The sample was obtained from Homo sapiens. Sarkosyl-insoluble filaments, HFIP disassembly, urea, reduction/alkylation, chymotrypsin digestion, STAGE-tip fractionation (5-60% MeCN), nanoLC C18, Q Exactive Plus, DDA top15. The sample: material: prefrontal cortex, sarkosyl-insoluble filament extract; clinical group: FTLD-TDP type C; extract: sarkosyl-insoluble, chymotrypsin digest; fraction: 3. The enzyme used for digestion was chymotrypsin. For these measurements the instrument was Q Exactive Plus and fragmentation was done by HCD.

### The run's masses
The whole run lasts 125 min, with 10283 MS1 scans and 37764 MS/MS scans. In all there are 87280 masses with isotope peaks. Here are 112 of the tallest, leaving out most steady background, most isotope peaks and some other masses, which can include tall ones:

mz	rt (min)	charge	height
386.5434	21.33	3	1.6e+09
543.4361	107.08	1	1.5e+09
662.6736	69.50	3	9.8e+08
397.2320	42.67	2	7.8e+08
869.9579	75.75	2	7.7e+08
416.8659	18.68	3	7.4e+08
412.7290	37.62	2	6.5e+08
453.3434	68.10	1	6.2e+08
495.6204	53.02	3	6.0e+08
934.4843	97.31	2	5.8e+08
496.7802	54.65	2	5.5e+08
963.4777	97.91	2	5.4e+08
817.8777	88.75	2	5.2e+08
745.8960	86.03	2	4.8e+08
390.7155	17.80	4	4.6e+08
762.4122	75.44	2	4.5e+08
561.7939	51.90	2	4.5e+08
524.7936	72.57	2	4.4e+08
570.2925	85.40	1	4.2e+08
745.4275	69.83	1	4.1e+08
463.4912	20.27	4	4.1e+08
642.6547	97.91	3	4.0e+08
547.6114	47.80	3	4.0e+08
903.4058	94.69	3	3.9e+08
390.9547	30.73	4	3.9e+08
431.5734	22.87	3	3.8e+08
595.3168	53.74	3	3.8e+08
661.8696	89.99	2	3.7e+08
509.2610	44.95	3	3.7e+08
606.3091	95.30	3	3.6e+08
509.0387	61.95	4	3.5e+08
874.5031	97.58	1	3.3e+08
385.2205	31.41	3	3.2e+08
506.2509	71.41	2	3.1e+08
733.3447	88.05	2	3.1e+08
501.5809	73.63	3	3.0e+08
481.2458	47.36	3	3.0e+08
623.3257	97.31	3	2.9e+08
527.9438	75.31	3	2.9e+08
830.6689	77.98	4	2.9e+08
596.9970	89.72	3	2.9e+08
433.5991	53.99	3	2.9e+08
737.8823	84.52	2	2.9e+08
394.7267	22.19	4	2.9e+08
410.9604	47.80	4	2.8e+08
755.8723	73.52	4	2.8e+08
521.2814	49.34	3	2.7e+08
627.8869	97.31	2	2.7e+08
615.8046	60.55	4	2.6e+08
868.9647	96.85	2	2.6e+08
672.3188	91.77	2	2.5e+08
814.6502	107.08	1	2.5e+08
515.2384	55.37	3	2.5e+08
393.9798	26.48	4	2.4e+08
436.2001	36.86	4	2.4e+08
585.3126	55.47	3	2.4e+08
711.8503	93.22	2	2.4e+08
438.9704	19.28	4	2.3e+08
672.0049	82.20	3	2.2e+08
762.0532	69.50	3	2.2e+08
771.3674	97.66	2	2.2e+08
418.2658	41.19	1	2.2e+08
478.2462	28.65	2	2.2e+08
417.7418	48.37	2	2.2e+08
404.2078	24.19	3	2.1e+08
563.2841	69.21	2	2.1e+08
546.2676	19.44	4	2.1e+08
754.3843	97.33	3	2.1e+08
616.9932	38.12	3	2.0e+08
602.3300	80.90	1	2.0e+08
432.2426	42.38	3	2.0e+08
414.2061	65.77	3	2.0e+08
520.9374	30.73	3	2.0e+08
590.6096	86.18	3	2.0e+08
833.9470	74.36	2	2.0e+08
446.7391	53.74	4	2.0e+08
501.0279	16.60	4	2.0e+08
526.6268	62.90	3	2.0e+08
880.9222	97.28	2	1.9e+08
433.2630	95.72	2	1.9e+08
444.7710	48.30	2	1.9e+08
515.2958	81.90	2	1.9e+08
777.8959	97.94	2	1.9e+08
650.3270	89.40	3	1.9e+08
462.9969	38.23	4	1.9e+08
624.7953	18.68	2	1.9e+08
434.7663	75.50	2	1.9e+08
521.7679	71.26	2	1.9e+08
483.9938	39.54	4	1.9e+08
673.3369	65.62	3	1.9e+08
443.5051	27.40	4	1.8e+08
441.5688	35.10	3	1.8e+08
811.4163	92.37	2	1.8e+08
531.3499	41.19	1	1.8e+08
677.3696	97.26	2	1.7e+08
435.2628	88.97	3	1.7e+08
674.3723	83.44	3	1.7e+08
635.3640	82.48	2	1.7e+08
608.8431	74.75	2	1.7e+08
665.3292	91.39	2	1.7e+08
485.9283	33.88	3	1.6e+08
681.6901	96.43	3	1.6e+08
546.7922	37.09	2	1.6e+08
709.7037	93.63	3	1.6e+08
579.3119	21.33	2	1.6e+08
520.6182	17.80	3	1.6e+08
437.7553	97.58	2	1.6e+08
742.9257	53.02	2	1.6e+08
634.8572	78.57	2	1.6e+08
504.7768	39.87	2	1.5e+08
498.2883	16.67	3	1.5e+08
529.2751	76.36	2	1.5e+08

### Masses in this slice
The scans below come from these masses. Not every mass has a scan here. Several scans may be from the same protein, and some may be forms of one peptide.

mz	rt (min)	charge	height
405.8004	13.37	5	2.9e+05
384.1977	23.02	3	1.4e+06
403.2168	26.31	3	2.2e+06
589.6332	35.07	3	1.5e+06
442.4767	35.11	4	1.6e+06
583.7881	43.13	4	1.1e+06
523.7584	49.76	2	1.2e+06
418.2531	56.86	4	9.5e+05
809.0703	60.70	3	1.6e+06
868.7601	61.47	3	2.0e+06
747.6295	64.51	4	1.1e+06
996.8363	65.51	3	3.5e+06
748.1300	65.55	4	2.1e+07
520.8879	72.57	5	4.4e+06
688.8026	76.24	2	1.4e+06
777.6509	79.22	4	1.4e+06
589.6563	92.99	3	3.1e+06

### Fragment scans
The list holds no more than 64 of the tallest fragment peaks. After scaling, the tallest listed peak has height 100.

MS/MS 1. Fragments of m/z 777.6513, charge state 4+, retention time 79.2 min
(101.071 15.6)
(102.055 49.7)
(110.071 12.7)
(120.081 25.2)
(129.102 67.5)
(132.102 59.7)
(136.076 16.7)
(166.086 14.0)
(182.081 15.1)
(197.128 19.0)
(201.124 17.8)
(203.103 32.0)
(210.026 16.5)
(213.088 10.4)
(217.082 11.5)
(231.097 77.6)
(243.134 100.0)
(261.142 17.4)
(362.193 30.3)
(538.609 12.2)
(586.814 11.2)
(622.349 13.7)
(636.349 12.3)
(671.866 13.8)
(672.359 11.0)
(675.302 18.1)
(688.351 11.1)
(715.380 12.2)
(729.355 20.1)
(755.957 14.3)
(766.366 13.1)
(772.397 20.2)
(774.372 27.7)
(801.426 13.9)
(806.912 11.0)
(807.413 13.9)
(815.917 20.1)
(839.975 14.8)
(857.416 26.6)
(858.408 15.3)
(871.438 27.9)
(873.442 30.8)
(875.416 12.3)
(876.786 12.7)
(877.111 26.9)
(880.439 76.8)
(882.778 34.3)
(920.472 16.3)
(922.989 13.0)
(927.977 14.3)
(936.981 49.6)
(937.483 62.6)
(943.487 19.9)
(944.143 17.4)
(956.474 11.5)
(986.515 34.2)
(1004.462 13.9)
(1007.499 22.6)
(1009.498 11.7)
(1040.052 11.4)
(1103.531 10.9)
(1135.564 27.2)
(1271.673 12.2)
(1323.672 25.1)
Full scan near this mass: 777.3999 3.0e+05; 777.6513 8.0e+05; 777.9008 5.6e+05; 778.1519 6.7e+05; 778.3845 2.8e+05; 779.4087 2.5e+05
Matches:
- LSKTEELNKEVASNSELVQSSRSEVTEL as its M+1 isotope: very strong
Protein: Keratin, type I cytoskeletal 16 (KRT16, P08779) (or a close relative), a common contaminant
Labelled peaks:
  101.071 immonium Q
  102.055 immonium E
  132.102 y1
  201.124 b2
  203.103 internal TE-28
  213.088 internal TE-18
  217.082 internal SE
  231.097 internal TE
  243.134 y2-18
  261.142 y2
  362.193 y3
  586.814 b10^2
  636.349 b11^2
  671.866 b12^2
  688.351 b6
  715.380 b13^2
  772.397 b14^2
  801.426 b7
  806.912 b15-18^2
  807.413 b15-17^2
  815.917 b15^2
  871.438 b16-18^2
  880.439 b16^2
  882.778 b24^3
  920.472 y8
  927.977 b17-18^2
  936.981 b17^2
  937.483 b17^2 13C
  986.515 b18^2
  1007.499 y9
  1135.564 y10
  1271.673 b11
  1323.672 b24^2

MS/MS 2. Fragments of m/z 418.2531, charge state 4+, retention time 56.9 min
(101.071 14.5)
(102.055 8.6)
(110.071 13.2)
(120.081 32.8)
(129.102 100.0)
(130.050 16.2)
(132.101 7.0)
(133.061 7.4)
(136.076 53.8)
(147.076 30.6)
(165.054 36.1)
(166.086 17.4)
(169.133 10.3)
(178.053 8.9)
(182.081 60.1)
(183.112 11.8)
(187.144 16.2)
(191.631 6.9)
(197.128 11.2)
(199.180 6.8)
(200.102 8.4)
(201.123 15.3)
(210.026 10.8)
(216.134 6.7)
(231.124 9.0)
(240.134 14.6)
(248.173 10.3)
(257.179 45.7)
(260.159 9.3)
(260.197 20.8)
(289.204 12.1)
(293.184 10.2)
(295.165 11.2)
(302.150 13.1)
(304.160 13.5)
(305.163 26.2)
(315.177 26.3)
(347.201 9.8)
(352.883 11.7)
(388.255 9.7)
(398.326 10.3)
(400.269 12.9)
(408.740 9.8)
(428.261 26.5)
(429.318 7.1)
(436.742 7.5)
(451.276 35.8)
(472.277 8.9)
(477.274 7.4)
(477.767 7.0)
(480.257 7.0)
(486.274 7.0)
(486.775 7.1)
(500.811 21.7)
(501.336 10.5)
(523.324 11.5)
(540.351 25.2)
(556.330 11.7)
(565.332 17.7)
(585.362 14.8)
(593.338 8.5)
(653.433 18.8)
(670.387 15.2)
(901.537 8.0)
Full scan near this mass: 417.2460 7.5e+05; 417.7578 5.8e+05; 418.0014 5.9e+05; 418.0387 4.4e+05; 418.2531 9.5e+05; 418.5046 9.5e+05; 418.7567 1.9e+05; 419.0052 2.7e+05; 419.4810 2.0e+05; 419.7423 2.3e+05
Matches:
- GTRIIEVSGQKIKLQ: very strong
Protein: Ras-related protein Rab-14 (RAB14, P61106)
Labelled peaks:
  101.071 immonium Q
  102.055 immonium E
  130.050 y1-17
  147.076 y1
  260.159 y2
  315.177 b3
  388.255 y3
  400.269 a4
  428.261 b4
  451.276 y8^2
  500.811 y9^2
  501.336 y4
  556.330 y10-18^2
  565.332 y10^2
  670.387 b6
  901.537 y8

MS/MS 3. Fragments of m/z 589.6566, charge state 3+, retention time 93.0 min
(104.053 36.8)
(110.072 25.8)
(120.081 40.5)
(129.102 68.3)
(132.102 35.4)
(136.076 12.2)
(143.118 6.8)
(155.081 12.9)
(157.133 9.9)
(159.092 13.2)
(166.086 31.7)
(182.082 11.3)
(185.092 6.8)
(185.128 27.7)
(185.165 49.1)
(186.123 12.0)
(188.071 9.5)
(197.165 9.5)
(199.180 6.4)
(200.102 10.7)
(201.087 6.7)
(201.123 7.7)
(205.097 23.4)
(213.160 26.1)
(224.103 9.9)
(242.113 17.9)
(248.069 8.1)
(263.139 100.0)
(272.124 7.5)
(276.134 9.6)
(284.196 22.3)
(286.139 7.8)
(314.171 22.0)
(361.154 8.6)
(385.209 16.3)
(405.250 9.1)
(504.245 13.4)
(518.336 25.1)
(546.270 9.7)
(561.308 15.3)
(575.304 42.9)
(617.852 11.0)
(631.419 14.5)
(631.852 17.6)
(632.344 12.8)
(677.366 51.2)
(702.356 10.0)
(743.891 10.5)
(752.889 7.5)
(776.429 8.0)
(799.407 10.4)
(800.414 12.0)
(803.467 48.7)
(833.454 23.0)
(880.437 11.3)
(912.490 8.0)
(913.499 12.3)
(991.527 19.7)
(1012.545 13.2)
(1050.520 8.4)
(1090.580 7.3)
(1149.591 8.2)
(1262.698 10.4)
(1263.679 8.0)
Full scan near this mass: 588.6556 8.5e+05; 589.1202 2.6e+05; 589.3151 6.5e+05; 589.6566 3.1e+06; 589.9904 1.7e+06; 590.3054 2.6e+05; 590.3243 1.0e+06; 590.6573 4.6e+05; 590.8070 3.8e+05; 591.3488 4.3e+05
Matches:
- KYIIIGDMGVGKSC(cam)LL: very strong
Protein: Ras-related protein Rab-14 (RAB14, P61106)
Labelled peaks:
  104.053 immonium M
  132.102 y1
  136.076 immonium Y
  284.196 internal IIG
  286.139 internal IGD
  361.154 internal SC(cam)L
  405.250 b3
  518.336 b4
  631.419 b5
  677.366 y6
  752.889 b14-18^2
  776.429 y7
  803.467 b7
  833.454 y8
  991.527 b9

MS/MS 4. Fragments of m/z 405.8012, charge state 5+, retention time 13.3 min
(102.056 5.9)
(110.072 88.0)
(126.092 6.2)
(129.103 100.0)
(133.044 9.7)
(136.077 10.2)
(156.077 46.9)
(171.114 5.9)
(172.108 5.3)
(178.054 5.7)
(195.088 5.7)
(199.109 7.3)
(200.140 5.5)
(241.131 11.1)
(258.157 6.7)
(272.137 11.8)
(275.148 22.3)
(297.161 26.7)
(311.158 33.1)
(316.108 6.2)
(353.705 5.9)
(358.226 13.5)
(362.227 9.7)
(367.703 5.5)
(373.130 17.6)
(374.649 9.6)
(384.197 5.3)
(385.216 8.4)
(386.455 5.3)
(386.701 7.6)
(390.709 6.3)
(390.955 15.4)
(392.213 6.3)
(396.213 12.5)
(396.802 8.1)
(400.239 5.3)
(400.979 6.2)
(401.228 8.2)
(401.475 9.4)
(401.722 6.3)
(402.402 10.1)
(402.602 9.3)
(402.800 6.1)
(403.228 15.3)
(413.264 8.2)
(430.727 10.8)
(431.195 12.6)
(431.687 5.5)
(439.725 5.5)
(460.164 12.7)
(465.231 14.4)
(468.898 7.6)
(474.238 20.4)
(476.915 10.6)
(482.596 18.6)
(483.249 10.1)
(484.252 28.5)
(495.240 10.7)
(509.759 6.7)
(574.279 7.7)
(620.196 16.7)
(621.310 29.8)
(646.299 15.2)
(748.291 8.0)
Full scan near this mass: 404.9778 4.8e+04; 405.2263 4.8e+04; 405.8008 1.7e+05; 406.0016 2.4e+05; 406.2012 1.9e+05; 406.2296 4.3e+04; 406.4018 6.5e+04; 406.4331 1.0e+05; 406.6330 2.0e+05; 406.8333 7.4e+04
Matches:
- TRPEHLGSSAKIKC(cam)SGC(cam)H: very strong
Protein: Ubiquitin carboxyl-terminal hydrolase 22 (USP22, Q9UPT9)
Labelled peaks:
  102.056 immonium E
  110.072 immonium H
  133.044 immonium C(cam)
  156.077 y1
  171.114 internal LG
  200.140 internal AK
  241.131 b2-17
  258.157 b2
  311.158 b5^2
  316.108 y2
  367.703 b6^2
  373.130 y3
  374.649 y6^2
  396.213 b7^2
  402.402 precursor-17^5
  402.602 precursor-17^5 13C
  402.800 precursor-17^5 13C2
  430.727 b8-18^2
  431.195 y7^2
  439.725 b8^2
  460.164 y4
  468.898 y13^3
  474.238 b9-18^2
  483.249 b9^2
  484.252 b4
  495.240 y8^2
  509.759 b10-18^2
  574.279 y10^2
  620.196 y5
  621.310 b5
  646.299 y12^2
  748.291 y6

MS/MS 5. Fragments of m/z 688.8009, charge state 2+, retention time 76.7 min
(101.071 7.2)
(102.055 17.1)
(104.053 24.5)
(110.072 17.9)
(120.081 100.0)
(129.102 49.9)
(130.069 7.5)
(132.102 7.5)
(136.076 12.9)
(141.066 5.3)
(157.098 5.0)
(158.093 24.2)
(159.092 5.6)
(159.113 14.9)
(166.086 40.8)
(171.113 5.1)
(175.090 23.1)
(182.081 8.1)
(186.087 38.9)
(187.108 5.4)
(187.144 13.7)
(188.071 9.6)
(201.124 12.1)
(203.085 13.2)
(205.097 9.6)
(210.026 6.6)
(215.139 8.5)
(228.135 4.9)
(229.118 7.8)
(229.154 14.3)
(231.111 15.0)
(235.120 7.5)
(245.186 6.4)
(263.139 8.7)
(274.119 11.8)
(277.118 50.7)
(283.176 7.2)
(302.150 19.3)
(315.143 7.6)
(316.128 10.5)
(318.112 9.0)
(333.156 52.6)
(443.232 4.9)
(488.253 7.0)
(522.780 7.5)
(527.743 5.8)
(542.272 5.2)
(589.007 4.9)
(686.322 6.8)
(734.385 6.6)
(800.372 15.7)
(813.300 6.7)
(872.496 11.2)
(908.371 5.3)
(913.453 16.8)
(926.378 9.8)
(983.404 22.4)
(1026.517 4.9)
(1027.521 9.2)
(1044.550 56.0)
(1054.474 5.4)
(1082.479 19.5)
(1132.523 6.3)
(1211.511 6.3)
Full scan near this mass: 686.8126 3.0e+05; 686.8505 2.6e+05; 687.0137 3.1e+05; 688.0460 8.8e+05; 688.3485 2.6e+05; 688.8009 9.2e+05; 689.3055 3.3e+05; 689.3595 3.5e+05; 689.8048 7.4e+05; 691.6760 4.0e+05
Matches:
- MADC(cam)PHTIGVEF: very strong
Protein: Ras-related protein Rab-14 (RAB14, P61106)
Labelled peaks:
  102.055 immonium E
  104.053 immonium M
  110.072 immonium H
  120.081 immonium F
  166.086 y1
  175.090 a2
  203.085 b2
  277.118 y2-18
  318.112 b3
  813.300 b7
  908.371 b8-18
  926.378 b8
  983.404 b9
  1054.474 a10
  1082.479 b10
  1211.511 b11

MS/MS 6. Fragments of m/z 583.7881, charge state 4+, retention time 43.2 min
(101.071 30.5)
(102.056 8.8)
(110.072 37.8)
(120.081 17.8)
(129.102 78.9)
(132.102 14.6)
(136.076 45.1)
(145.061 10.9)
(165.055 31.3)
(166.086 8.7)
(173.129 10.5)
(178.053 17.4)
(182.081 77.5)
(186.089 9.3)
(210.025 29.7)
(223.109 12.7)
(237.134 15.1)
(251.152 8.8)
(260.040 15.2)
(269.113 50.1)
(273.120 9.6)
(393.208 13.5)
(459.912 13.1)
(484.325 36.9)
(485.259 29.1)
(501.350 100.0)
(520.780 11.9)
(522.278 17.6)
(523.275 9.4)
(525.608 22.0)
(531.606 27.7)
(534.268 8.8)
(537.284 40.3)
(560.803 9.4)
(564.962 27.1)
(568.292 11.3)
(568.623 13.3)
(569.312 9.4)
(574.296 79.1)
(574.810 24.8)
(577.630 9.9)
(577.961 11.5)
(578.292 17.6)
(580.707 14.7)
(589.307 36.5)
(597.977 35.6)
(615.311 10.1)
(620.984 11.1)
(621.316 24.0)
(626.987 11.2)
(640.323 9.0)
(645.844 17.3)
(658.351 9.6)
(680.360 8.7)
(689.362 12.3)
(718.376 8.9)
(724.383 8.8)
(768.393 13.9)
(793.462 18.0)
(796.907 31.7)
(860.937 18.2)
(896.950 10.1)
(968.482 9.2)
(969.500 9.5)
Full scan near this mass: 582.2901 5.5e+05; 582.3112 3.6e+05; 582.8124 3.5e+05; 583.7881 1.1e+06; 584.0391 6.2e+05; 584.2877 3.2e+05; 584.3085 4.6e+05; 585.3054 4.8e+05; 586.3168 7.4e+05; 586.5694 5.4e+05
Matches:
- RRLLEGEDAHLSSQQASGQSY: very strong
Protein: Keratin, type I cytoskeletal 16 (KRT16, P08779) (or a close relative), a common contaminant
Labelled peaks:
  101.071 immonium Q
  102.056 immonium E
  110.072 immonium H
  136.076 immonium Y
  145.061 internal SG
  182.081 y1
  186.089 internal GQ
  251.152 internal HL
  269.113 y2
  273.120 internal SGQ
  393.208 b10^3
  459.912 b12^3
  485.259 b8^2
  520.780 b9^2
  531.606 b14^3
  574.296 b15^3
  589.307 b10^2
  597.977 b16^3
  626.987 b17^3
  645.844 b11^2
  680.360 b12-18^2
  689.362 b12^2
  796.907 b14^2
  860.937 b15^2
  968.482 b18^2
  969.500 b8

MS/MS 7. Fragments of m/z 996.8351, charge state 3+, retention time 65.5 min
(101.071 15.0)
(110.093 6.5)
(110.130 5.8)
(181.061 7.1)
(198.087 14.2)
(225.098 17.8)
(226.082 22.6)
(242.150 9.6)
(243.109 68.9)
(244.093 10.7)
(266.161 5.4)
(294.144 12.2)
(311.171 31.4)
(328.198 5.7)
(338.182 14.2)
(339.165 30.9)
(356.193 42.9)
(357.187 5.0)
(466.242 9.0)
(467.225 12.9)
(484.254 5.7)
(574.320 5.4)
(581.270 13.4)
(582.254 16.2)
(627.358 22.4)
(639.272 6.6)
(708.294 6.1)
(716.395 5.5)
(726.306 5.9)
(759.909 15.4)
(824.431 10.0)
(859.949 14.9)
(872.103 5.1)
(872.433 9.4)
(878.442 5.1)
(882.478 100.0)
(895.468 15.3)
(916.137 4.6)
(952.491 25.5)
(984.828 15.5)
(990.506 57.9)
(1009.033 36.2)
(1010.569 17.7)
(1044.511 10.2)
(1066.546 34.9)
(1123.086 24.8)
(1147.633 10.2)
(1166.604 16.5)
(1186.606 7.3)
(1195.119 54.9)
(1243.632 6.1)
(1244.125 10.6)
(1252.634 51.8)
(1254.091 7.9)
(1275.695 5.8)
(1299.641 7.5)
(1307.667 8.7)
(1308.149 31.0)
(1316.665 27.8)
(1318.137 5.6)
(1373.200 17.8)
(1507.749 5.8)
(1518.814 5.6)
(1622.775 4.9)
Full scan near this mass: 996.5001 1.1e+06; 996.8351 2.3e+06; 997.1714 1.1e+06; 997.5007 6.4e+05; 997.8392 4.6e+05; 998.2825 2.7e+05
Matches:
- QNIQDGSLDLNAAESGVQHKPSAPQGGRL as its M+1 isotope: very strong
Protein: Ras-related protein Rab-14 (RAB14, P61106)
Labelled peaks:
  101.071 a1
  225.098 b2-18
  226.082 b2-17
  242.150 internal IQ
  243.109 b2
  244.093 internal QD
  266.161 internal HK
  328.198 a3
  338.182 b3-18
  339.165 b3-17
  356.193 b3
  466.242 b4-18
  467.225 b4-17
  484.254 b4
  574.320 y11^2
  581.270 b5-18
  582.254 b5-17
  627.358 y6
  639.272 b6-17
  716.395 y14^2
  726.306 b7-17
  759.909 y15^2
  824.431 y16^2
  859.949 y17^2
  882.478 y9
  895.468 y18^2
  952.491 y19^2
  990.506 precursor-18^3
  1009.033 y20^2
  1010.569 y10
  1044.511 b20-18^2
  1066.546 y21^2
  1123.086 y22^2
  1147.633 y11
  1166.604 y23^2
  1186.606 y24-17^2
  1195.119 y24^2
  1243.632 y25-18^2
  1244.125 y25-17^2
  1252.634 y25^2
  1275.695 y12
  1308.149 y26-17^2
  1316.665 y26^2
  1373.200 y27^2
  1518.814 y15

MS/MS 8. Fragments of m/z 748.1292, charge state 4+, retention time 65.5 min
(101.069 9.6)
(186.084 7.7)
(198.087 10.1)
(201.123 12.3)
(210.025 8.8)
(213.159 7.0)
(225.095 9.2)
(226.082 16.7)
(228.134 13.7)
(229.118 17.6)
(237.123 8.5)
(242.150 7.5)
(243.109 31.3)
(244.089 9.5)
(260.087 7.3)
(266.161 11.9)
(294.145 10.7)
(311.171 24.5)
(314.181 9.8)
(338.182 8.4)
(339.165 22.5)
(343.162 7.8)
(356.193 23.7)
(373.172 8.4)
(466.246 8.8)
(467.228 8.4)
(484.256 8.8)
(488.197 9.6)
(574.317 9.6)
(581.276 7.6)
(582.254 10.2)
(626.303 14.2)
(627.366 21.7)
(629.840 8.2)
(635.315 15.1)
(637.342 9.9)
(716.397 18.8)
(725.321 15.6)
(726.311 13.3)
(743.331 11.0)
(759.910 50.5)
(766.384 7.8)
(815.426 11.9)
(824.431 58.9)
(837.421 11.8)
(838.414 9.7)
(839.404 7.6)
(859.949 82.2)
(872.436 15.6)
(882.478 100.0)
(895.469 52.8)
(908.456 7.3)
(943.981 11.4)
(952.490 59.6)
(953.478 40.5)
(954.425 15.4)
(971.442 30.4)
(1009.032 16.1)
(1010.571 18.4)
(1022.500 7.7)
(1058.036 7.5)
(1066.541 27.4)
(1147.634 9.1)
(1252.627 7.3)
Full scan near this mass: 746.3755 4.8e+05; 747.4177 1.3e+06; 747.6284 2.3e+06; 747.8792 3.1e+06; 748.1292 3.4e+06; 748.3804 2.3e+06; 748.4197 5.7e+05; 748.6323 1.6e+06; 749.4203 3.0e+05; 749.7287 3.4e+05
Matches:
- QNIQDGSLDLNAAESGVQHKPSAPQGGRL as its M+2 isotope: very strong
Protein: Ras-related protein Rab-14 (RAB14, P61106)
Labelled peaks:
  101.069 a1
  201.123 internal SL
  225.095 b2-18
  226.082 b2-17
  228.134 internal NI
  229.118 internal LD
  242.150 internal IQ
  243.109 b2
  260.087 internal DGS
  266.161 internal HK
  314.181 y6^2
  338.182 b3-18
  339.165 b3-17
  343.162 internal DLN
  356.193 b3
  373.172 internal DGSL
  467.228 b4-17
  574.317 y11^2
  582.254 b5-17
  629.840 y12-17^2
  716.397 y14^2
  725.321 b7-18
  726.311 b7-17
  743.331 b7
  759.910 y15^2
  815.426 y16-18^2
  824.431 y16^2
  859.949 y17^2
  882.478 y9
  895.469 y18^2
  943.981 y19-17^2
  952.490 y19^2
  954.425 b9-17
  971.442 b9
  1009.032 y20^2
  1010.571 y10
  1058.036 y21-17^2
  1066.541 y21^2
  1147.634 y11
  1252.627 y25^2

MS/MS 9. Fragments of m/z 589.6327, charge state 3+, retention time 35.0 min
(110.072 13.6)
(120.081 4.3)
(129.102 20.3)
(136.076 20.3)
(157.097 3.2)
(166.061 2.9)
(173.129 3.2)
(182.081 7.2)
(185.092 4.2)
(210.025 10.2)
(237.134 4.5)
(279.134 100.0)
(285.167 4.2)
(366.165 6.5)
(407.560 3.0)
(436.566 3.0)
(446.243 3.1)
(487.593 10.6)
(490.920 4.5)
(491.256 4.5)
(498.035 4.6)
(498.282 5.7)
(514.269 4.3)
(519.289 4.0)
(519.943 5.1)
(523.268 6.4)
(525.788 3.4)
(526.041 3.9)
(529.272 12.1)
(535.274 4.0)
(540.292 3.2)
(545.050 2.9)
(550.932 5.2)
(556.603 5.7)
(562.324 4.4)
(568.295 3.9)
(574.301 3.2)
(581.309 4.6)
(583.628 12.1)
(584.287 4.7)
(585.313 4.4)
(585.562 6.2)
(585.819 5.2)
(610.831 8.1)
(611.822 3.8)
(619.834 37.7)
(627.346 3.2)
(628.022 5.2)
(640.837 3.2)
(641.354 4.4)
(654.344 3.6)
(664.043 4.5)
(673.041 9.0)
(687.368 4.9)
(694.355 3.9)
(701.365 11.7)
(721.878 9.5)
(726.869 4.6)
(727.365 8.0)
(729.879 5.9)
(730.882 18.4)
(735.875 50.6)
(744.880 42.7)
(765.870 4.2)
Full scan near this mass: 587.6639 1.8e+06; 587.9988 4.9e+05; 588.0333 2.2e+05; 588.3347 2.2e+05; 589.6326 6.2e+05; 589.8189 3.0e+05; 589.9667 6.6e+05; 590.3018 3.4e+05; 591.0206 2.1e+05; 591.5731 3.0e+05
Matches:
- QRQRPSEIKDYSPY: very strong
Protein: Keratin, type I cytoskeletal 16 (KRT16, P08779) (or a close relative), a common contaminant
Labelled peaks:
  136.076 immonium Y
  157.097 internal PS-28
  182.081 y1
  185.092 internal PS
  279.134 y2
  285.167 b2
  366.165 y3
  562.324 b9^2
  583.628 precursor-18^3
  610.831 b10-18^2
  619.834 b10^2
  701.365 b11^2
  735.875 b12-18^2
  744.880 b12^2

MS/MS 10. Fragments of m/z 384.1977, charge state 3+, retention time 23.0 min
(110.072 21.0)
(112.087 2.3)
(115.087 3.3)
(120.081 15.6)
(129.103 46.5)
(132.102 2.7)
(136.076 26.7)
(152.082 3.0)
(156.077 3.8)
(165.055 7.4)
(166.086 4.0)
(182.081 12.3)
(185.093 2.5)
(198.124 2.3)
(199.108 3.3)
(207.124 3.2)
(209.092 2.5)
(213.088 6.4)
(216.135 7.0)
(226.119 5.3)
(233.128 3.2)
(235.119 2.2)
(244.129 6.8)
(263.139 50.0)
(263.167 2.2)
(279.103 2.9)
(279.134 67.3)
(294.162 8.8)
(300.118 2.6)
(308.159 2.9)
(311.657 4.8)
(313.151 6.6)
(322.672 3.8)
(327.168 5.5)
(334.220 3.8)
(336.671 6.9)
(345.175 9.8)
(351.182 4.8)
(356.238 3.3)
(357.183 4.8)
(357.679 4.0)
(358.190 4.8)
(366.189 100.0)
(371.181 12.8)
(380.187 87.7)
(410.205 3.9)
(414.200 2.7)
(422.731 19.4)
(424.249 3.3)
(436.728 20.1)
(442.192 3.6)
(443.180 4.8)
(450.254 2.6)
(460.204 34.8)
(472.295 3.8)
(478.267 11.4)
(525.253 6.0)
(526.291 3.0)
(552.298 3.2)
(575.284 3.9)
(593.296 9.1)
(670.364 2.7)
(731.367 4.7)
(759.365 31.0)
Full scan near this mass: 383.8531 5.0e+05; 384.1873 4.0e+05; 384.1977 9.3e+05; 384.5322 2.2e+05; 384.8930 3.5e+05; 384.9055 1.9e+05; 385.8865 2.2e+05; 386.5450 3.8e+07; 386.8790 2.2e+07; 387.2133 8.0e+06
Matches:
- SGHRSPHIPY: very strong
Protein: Ubiquitin carboxyl-terminal hydrolase 22 (USP22, Q9UPT9)
Labelled peaks:
  110.072 immonium H
  112.087 immonium R-17
  136.076 immonium Y
  182.081 y1
  279.134 y2
  311.657 b6^2
  357.183 y6^2
  371.181 b7-18^2
  380.187 b7^2
  436.728 b8^2
  525.253 b5
  731.367 a7
  759.365 b7

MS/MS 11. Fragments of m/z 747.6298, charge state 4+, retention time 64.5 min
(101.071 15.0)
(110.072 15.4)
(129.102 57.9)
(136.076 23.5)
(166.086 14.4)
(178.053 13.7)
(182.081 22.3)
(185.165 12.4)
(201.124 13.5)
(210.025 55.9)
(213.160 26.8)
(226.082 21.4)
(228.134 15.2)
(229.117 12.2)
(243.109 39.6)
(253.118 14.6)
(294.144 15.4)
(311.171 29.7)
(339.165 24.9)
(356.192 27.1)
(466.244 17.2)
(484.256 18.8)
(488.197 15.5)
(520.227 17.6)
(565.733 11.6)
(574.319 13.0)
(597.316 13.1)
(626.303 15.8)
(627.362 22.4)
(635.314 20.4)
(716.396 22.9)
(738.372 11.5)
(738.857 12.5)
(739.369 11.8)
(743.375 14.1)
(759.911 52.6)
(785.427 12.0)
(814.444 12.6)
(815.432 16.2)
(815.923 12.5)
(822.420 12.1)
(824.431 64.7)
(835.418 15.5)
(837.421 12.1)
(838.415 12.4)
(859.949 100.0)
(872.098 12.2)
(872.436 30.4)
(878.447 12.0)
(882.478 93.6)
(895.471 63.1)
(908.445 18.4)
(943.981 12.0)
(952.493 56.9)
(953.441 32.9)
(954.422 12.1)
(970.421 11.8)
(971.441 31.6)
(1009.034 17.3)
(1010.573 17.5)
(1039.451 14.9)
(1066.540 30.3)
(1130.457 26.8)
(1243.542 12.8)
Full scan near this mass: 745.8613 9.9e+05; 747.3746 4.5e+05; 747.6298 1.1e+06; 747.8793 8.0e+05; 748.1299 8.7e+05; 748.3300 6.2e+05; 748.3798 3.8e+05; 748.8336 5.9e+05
Matches:
- QNIQDGSLDLNAAESGVQHKPSAPQGGRL: very strong
Protein: Ras-related protein Rab-14 (RAB14, P61106)
Labelled peaks:
  101.071 a1
  110.072 immonium H
  201.124 internal SL
  226.082 b2-17
  228.134 internal NI
  229.117 internal LD
  243.109 b2
  339.165 b3-17
  356.192 b3
  466.244 b4-18
  484.256 b4
  574.319 y11^2
  597.316 y18^3
  627.362 y6
  716.396 y14^2
  743.375 precursor-17^4
  759.911 y15^2
  785.427 y8
  815.432 y16-18^2
  815.923 y16-17^2
  824.431 y16^2
  835.418 y25^3
  838.415 b8-18
  859.949 y17^2
  882.478 y9
  895.471 y18^2
  943.981 y19-17^2
  952.493 y19^2
  953.441 b9-18
  954.422 b9-17
  971.441 b9
  1009.034 y20^2
  1010.573 y10
  1066.540 y21^2

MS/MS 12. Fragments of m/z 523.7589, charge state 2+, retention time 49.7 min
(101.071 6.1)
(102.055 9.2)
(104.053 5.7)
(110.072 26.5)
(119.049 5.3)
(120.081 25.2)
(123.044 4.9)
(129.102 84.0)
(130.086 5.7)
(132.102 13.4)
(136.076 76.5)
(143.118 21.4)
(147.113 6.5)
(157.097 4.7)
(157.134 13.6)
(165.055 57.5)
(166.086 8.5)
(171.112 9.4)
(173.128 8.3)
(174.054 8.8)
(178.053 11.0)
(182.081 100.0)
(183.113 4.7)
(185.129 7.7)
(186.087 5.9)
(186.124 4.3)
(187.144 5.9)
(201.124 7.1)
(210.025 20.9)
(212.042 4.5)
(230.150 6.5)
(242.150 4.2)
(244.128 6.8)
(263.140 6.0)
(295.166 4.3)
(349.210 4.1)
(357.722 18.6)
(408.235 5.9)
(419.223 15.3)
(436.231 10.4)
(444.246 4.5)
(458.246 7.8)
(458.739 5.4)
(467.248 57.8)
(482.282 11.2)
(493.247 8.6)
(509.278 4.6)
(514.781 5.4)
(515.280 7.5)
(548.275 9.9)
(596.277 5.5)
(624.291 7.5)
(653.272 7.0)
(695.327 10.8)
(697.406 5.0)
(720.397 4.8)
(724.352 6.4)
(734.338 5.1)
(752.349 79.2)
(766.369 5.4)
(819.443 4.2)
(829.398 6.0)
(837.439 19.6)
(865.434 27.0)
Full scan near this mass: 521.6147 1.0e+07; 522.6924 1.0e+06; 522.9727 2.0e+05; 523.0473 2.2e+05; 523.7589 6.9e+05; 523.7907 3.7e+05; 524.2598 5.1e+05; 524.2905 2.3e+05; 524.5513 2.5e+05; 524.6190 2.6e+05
Matches:
- VGAAHGMAGIY: very strong
Protein: LanC-like protein 2 (LANCL2, Q9NS86)
Labelled peaks:
  104.053 immonium M
  110.072 immonium H
  129.102 a2
  136.076 immonium Y
  143.118 internal GI-28
  157.097 b2
  171.112 internal GI
  182.081 y1
  242.150 internal AGI
  295.166 y2
  408.235 a5
  436.231 b5
  493.247 b6
  624.291 b7
  695.327 b8
  724.352 a9
  734.338 b9-18
  752.349 b9
  837.439 a10
  865.434 b10

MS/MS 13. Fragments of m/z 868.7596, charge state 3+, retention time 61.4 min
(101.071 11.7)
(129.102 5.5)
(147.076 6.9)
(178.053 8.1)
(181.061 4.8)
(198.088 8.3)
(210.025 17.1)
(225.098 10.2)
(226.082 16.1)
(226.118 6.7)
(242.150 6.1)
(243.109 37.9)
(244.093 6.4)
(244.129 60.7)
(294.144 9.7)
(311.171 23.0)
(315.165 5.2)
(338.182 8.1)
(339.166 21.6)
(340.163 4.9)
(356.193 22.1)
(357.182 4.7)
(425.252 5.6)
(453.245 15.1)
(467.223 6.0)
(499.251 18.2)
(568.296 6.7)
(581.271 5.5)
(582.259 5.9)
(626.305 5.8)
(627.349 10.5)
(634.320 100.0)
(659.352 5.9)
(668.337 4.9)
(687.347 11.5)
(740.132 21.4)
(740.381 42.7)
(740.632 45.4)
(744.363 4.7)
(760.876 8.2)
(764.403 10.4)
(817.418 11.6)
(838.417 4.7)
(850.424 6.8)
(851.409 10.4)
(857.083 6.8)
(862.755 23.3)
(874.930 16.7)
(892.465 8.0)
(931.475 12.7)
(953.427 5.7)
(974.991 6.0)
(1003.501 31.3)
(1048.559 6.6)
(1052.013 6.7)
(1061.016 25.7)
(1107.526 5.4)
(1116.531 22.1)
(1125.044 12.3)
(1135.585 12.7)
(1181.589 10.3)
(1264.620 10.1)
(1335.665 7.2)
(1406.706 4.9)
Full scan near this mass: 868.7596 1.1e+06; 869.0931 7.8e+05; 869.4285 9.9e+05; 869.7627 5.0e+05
Against scan 11, the neutral mass is about 383.23 Da lighter. The peaks in common include scan 11's b2 and b3. Moved by the same mass, divided by the ion's charge: that scan's y6 to 244.129 (y2 here), y9 to 499.251 (y5 here), y10 to 627.349 (y6 here), y15^2 to 568.296 (y11^2 here), y17^2 to 668.337 (y13^2 here).
Matches:
- QNIQDGSLDLNAAESGVQHKPSAPQ: very strong
Protein: Ras-related protein Rab-14 (RAB14, P61106)
Labelled peaks:
  101.071 a1
  147.076 y1
  225.098 b2-18
  226.082 b2-17
  226.118 y2-18
  242.150 internal IQ
  243.109 b2
  244.093 internal QD
  244.129 y2
  315.165 y3
  338.182 b3-18
  339.166 b3-17
  356.193 b3
  467.223 b4-17
  499.251 y5
  568.296 y11^2
  581.271 b5-18
  627.349 y6
  668.337 y13^2
  760.876 y15^2
  764.403 y7
  817.418 y16^2
  862.755 precursor-18^3
  874.930 y17^2
  892.465 y8
  931.475 y18^2
  953.427 b9-18
  974.991 y19^2
  1003.501 y20^2
  1048.559 y10
  1052.013 y21-18^2
  1061.016 y21^2
  1116.531 y22-17^2
  1125.044 y22^2
  1135.585 y11
  1181.589 y23^2
  1264.620 y12
  1335.665 y13
  1406.706 y14

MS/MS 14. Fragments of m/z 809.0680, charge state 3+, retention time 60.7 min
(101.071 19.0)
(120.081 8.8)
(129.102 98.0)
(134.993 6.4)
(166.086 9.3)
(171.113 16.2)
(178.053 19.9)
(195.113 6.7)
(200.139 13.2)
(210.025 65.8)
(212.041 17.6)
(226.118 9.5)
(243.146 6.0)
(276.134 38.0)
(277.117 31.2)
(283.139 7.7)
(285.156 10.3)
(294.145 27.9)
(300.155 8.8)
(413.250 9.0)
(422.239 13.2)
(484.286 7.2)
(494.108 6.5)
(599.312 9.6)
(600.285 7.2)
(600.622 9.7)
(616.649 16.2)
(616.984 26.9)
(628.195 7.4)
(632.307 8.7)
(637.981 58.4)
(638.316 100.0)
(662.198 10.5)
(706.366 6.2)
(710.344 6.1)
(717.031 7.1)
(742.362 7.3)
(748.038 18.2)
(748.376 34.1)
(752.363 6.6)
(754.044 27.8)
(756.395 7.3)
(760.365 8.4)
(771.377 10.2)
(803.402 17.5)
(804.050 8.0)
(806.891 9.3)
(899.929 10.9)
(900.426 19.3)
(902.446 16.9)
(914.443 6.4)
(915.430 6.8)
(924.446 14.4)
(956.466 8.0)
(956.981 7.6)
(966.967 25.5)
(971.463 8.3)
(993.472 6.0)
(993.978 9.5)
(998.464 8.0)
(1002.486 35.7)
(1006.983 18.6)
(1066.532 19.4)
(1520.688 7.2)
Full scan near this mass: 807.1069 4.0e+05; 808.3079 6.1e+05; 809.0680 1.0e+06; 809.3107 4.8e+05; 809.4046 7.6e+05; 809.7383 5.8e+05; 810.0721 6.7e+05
Matches:
- IGNKADLEAQRDVTYEEAKQF: very strong
Protein: Ras-related protein Rab-14 (RAB14, P61106)
Labelled peaks:
  101.071 immonium Q
  120.081 immonium F
  166.086 y1
  171.113 b2
  276.134 y2-18
  277.117 y2-17
  285.156 b3
  294.145 y2
  300.155 internal ADL
  413.250 b4
  422.239 y3
  484.286 b5
  599.312 b6
  756.395 b14^2
  771.377 y20^3
  803.402 precursor-17^3
  902.446 b16^2
  966.967 b17^2
  971.463 y16^2
  993.472 b18-18^2
  993.978 b18-17^2
  1002.486 b18^2
  1006.983 y17^2
  1066.532 b19^2

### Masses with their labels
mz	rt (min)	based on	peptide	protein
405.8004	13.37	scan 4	TRPEHLGSSAKIKC(cam)SGC(cam)H	USP22
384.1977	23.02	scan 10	SGHRSPHIPY	USP22
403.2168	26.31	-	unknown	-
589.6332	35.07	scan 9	QRQRPSEIKDYSPY	KRT16 (or a close relative), a contaminant
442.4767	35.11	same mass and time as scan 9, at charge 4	QRQRPSEIKDYSPY	KRT16 (or a close relative), a contaminant
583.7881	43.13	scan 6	RRLLEGEDAHLSSQQASGQSY	KRT16 (or a close relative), a contaminant
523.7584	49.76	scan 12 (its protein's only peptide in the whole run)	VGAAHGMAGIY	LANCL2 (rests on one peptide)
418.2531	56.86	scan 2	GTRIIEVSGQKIKLQ	RAB14
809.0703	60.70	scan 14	IGNKADLEAQRDVTYEEAKQF	RAB14
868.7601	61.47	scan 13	QNIQDGSLDLNAAESGVQHKPSAPQ	RAB14
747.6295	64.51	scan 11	QNIQDGSLDLNAAESGVQHKPSAPQGGRL	RAB14
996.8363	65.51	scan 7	QNIQDGSLDLNAAESGVQHKPSAPQGGRL as its M+1 isotope	RAB14
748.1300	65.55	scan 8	QNIQDGSLDLNAAESGVQHKPSAPQGGRL as its M+2 isotope	RAB14
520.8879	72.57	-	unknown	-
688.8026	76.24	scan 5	MADC(cam)PHTIGVEF	RAB14
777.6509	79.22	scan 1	LSKTEELNKEVASNSELVQSSRSEVTEL as its M+1 isotope	KRT16 (or a close relative), a contaminant
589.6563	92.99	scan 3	KYIIIGDMGVGKSC(cam)LL	RAB14

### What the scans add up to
- Scans 1, 6 and 9: 3 peptides of Keratin, type I cytoskeletal 16 (KRT16, P08779), a common contaminant. These scans cover residues 154-167, 309-336 and 418-438 of its 473 residues.
- Scans 2, 3, 5, 7, 8, 11, 13 and 14: 6 peptides of Ras-related protein Rab-14 (RAB14, P61106). These scans cover residues 13-28, 37-63, 122-142 and 174-202 of its 215 residues.
- Scans 4 and 10: 2 peptides of Ubiquitin carboxyl-terminal hydrolase 22 (USP22, Q9UPT9). These scans cover residues 233-242 and 370-387 of its 525 residues.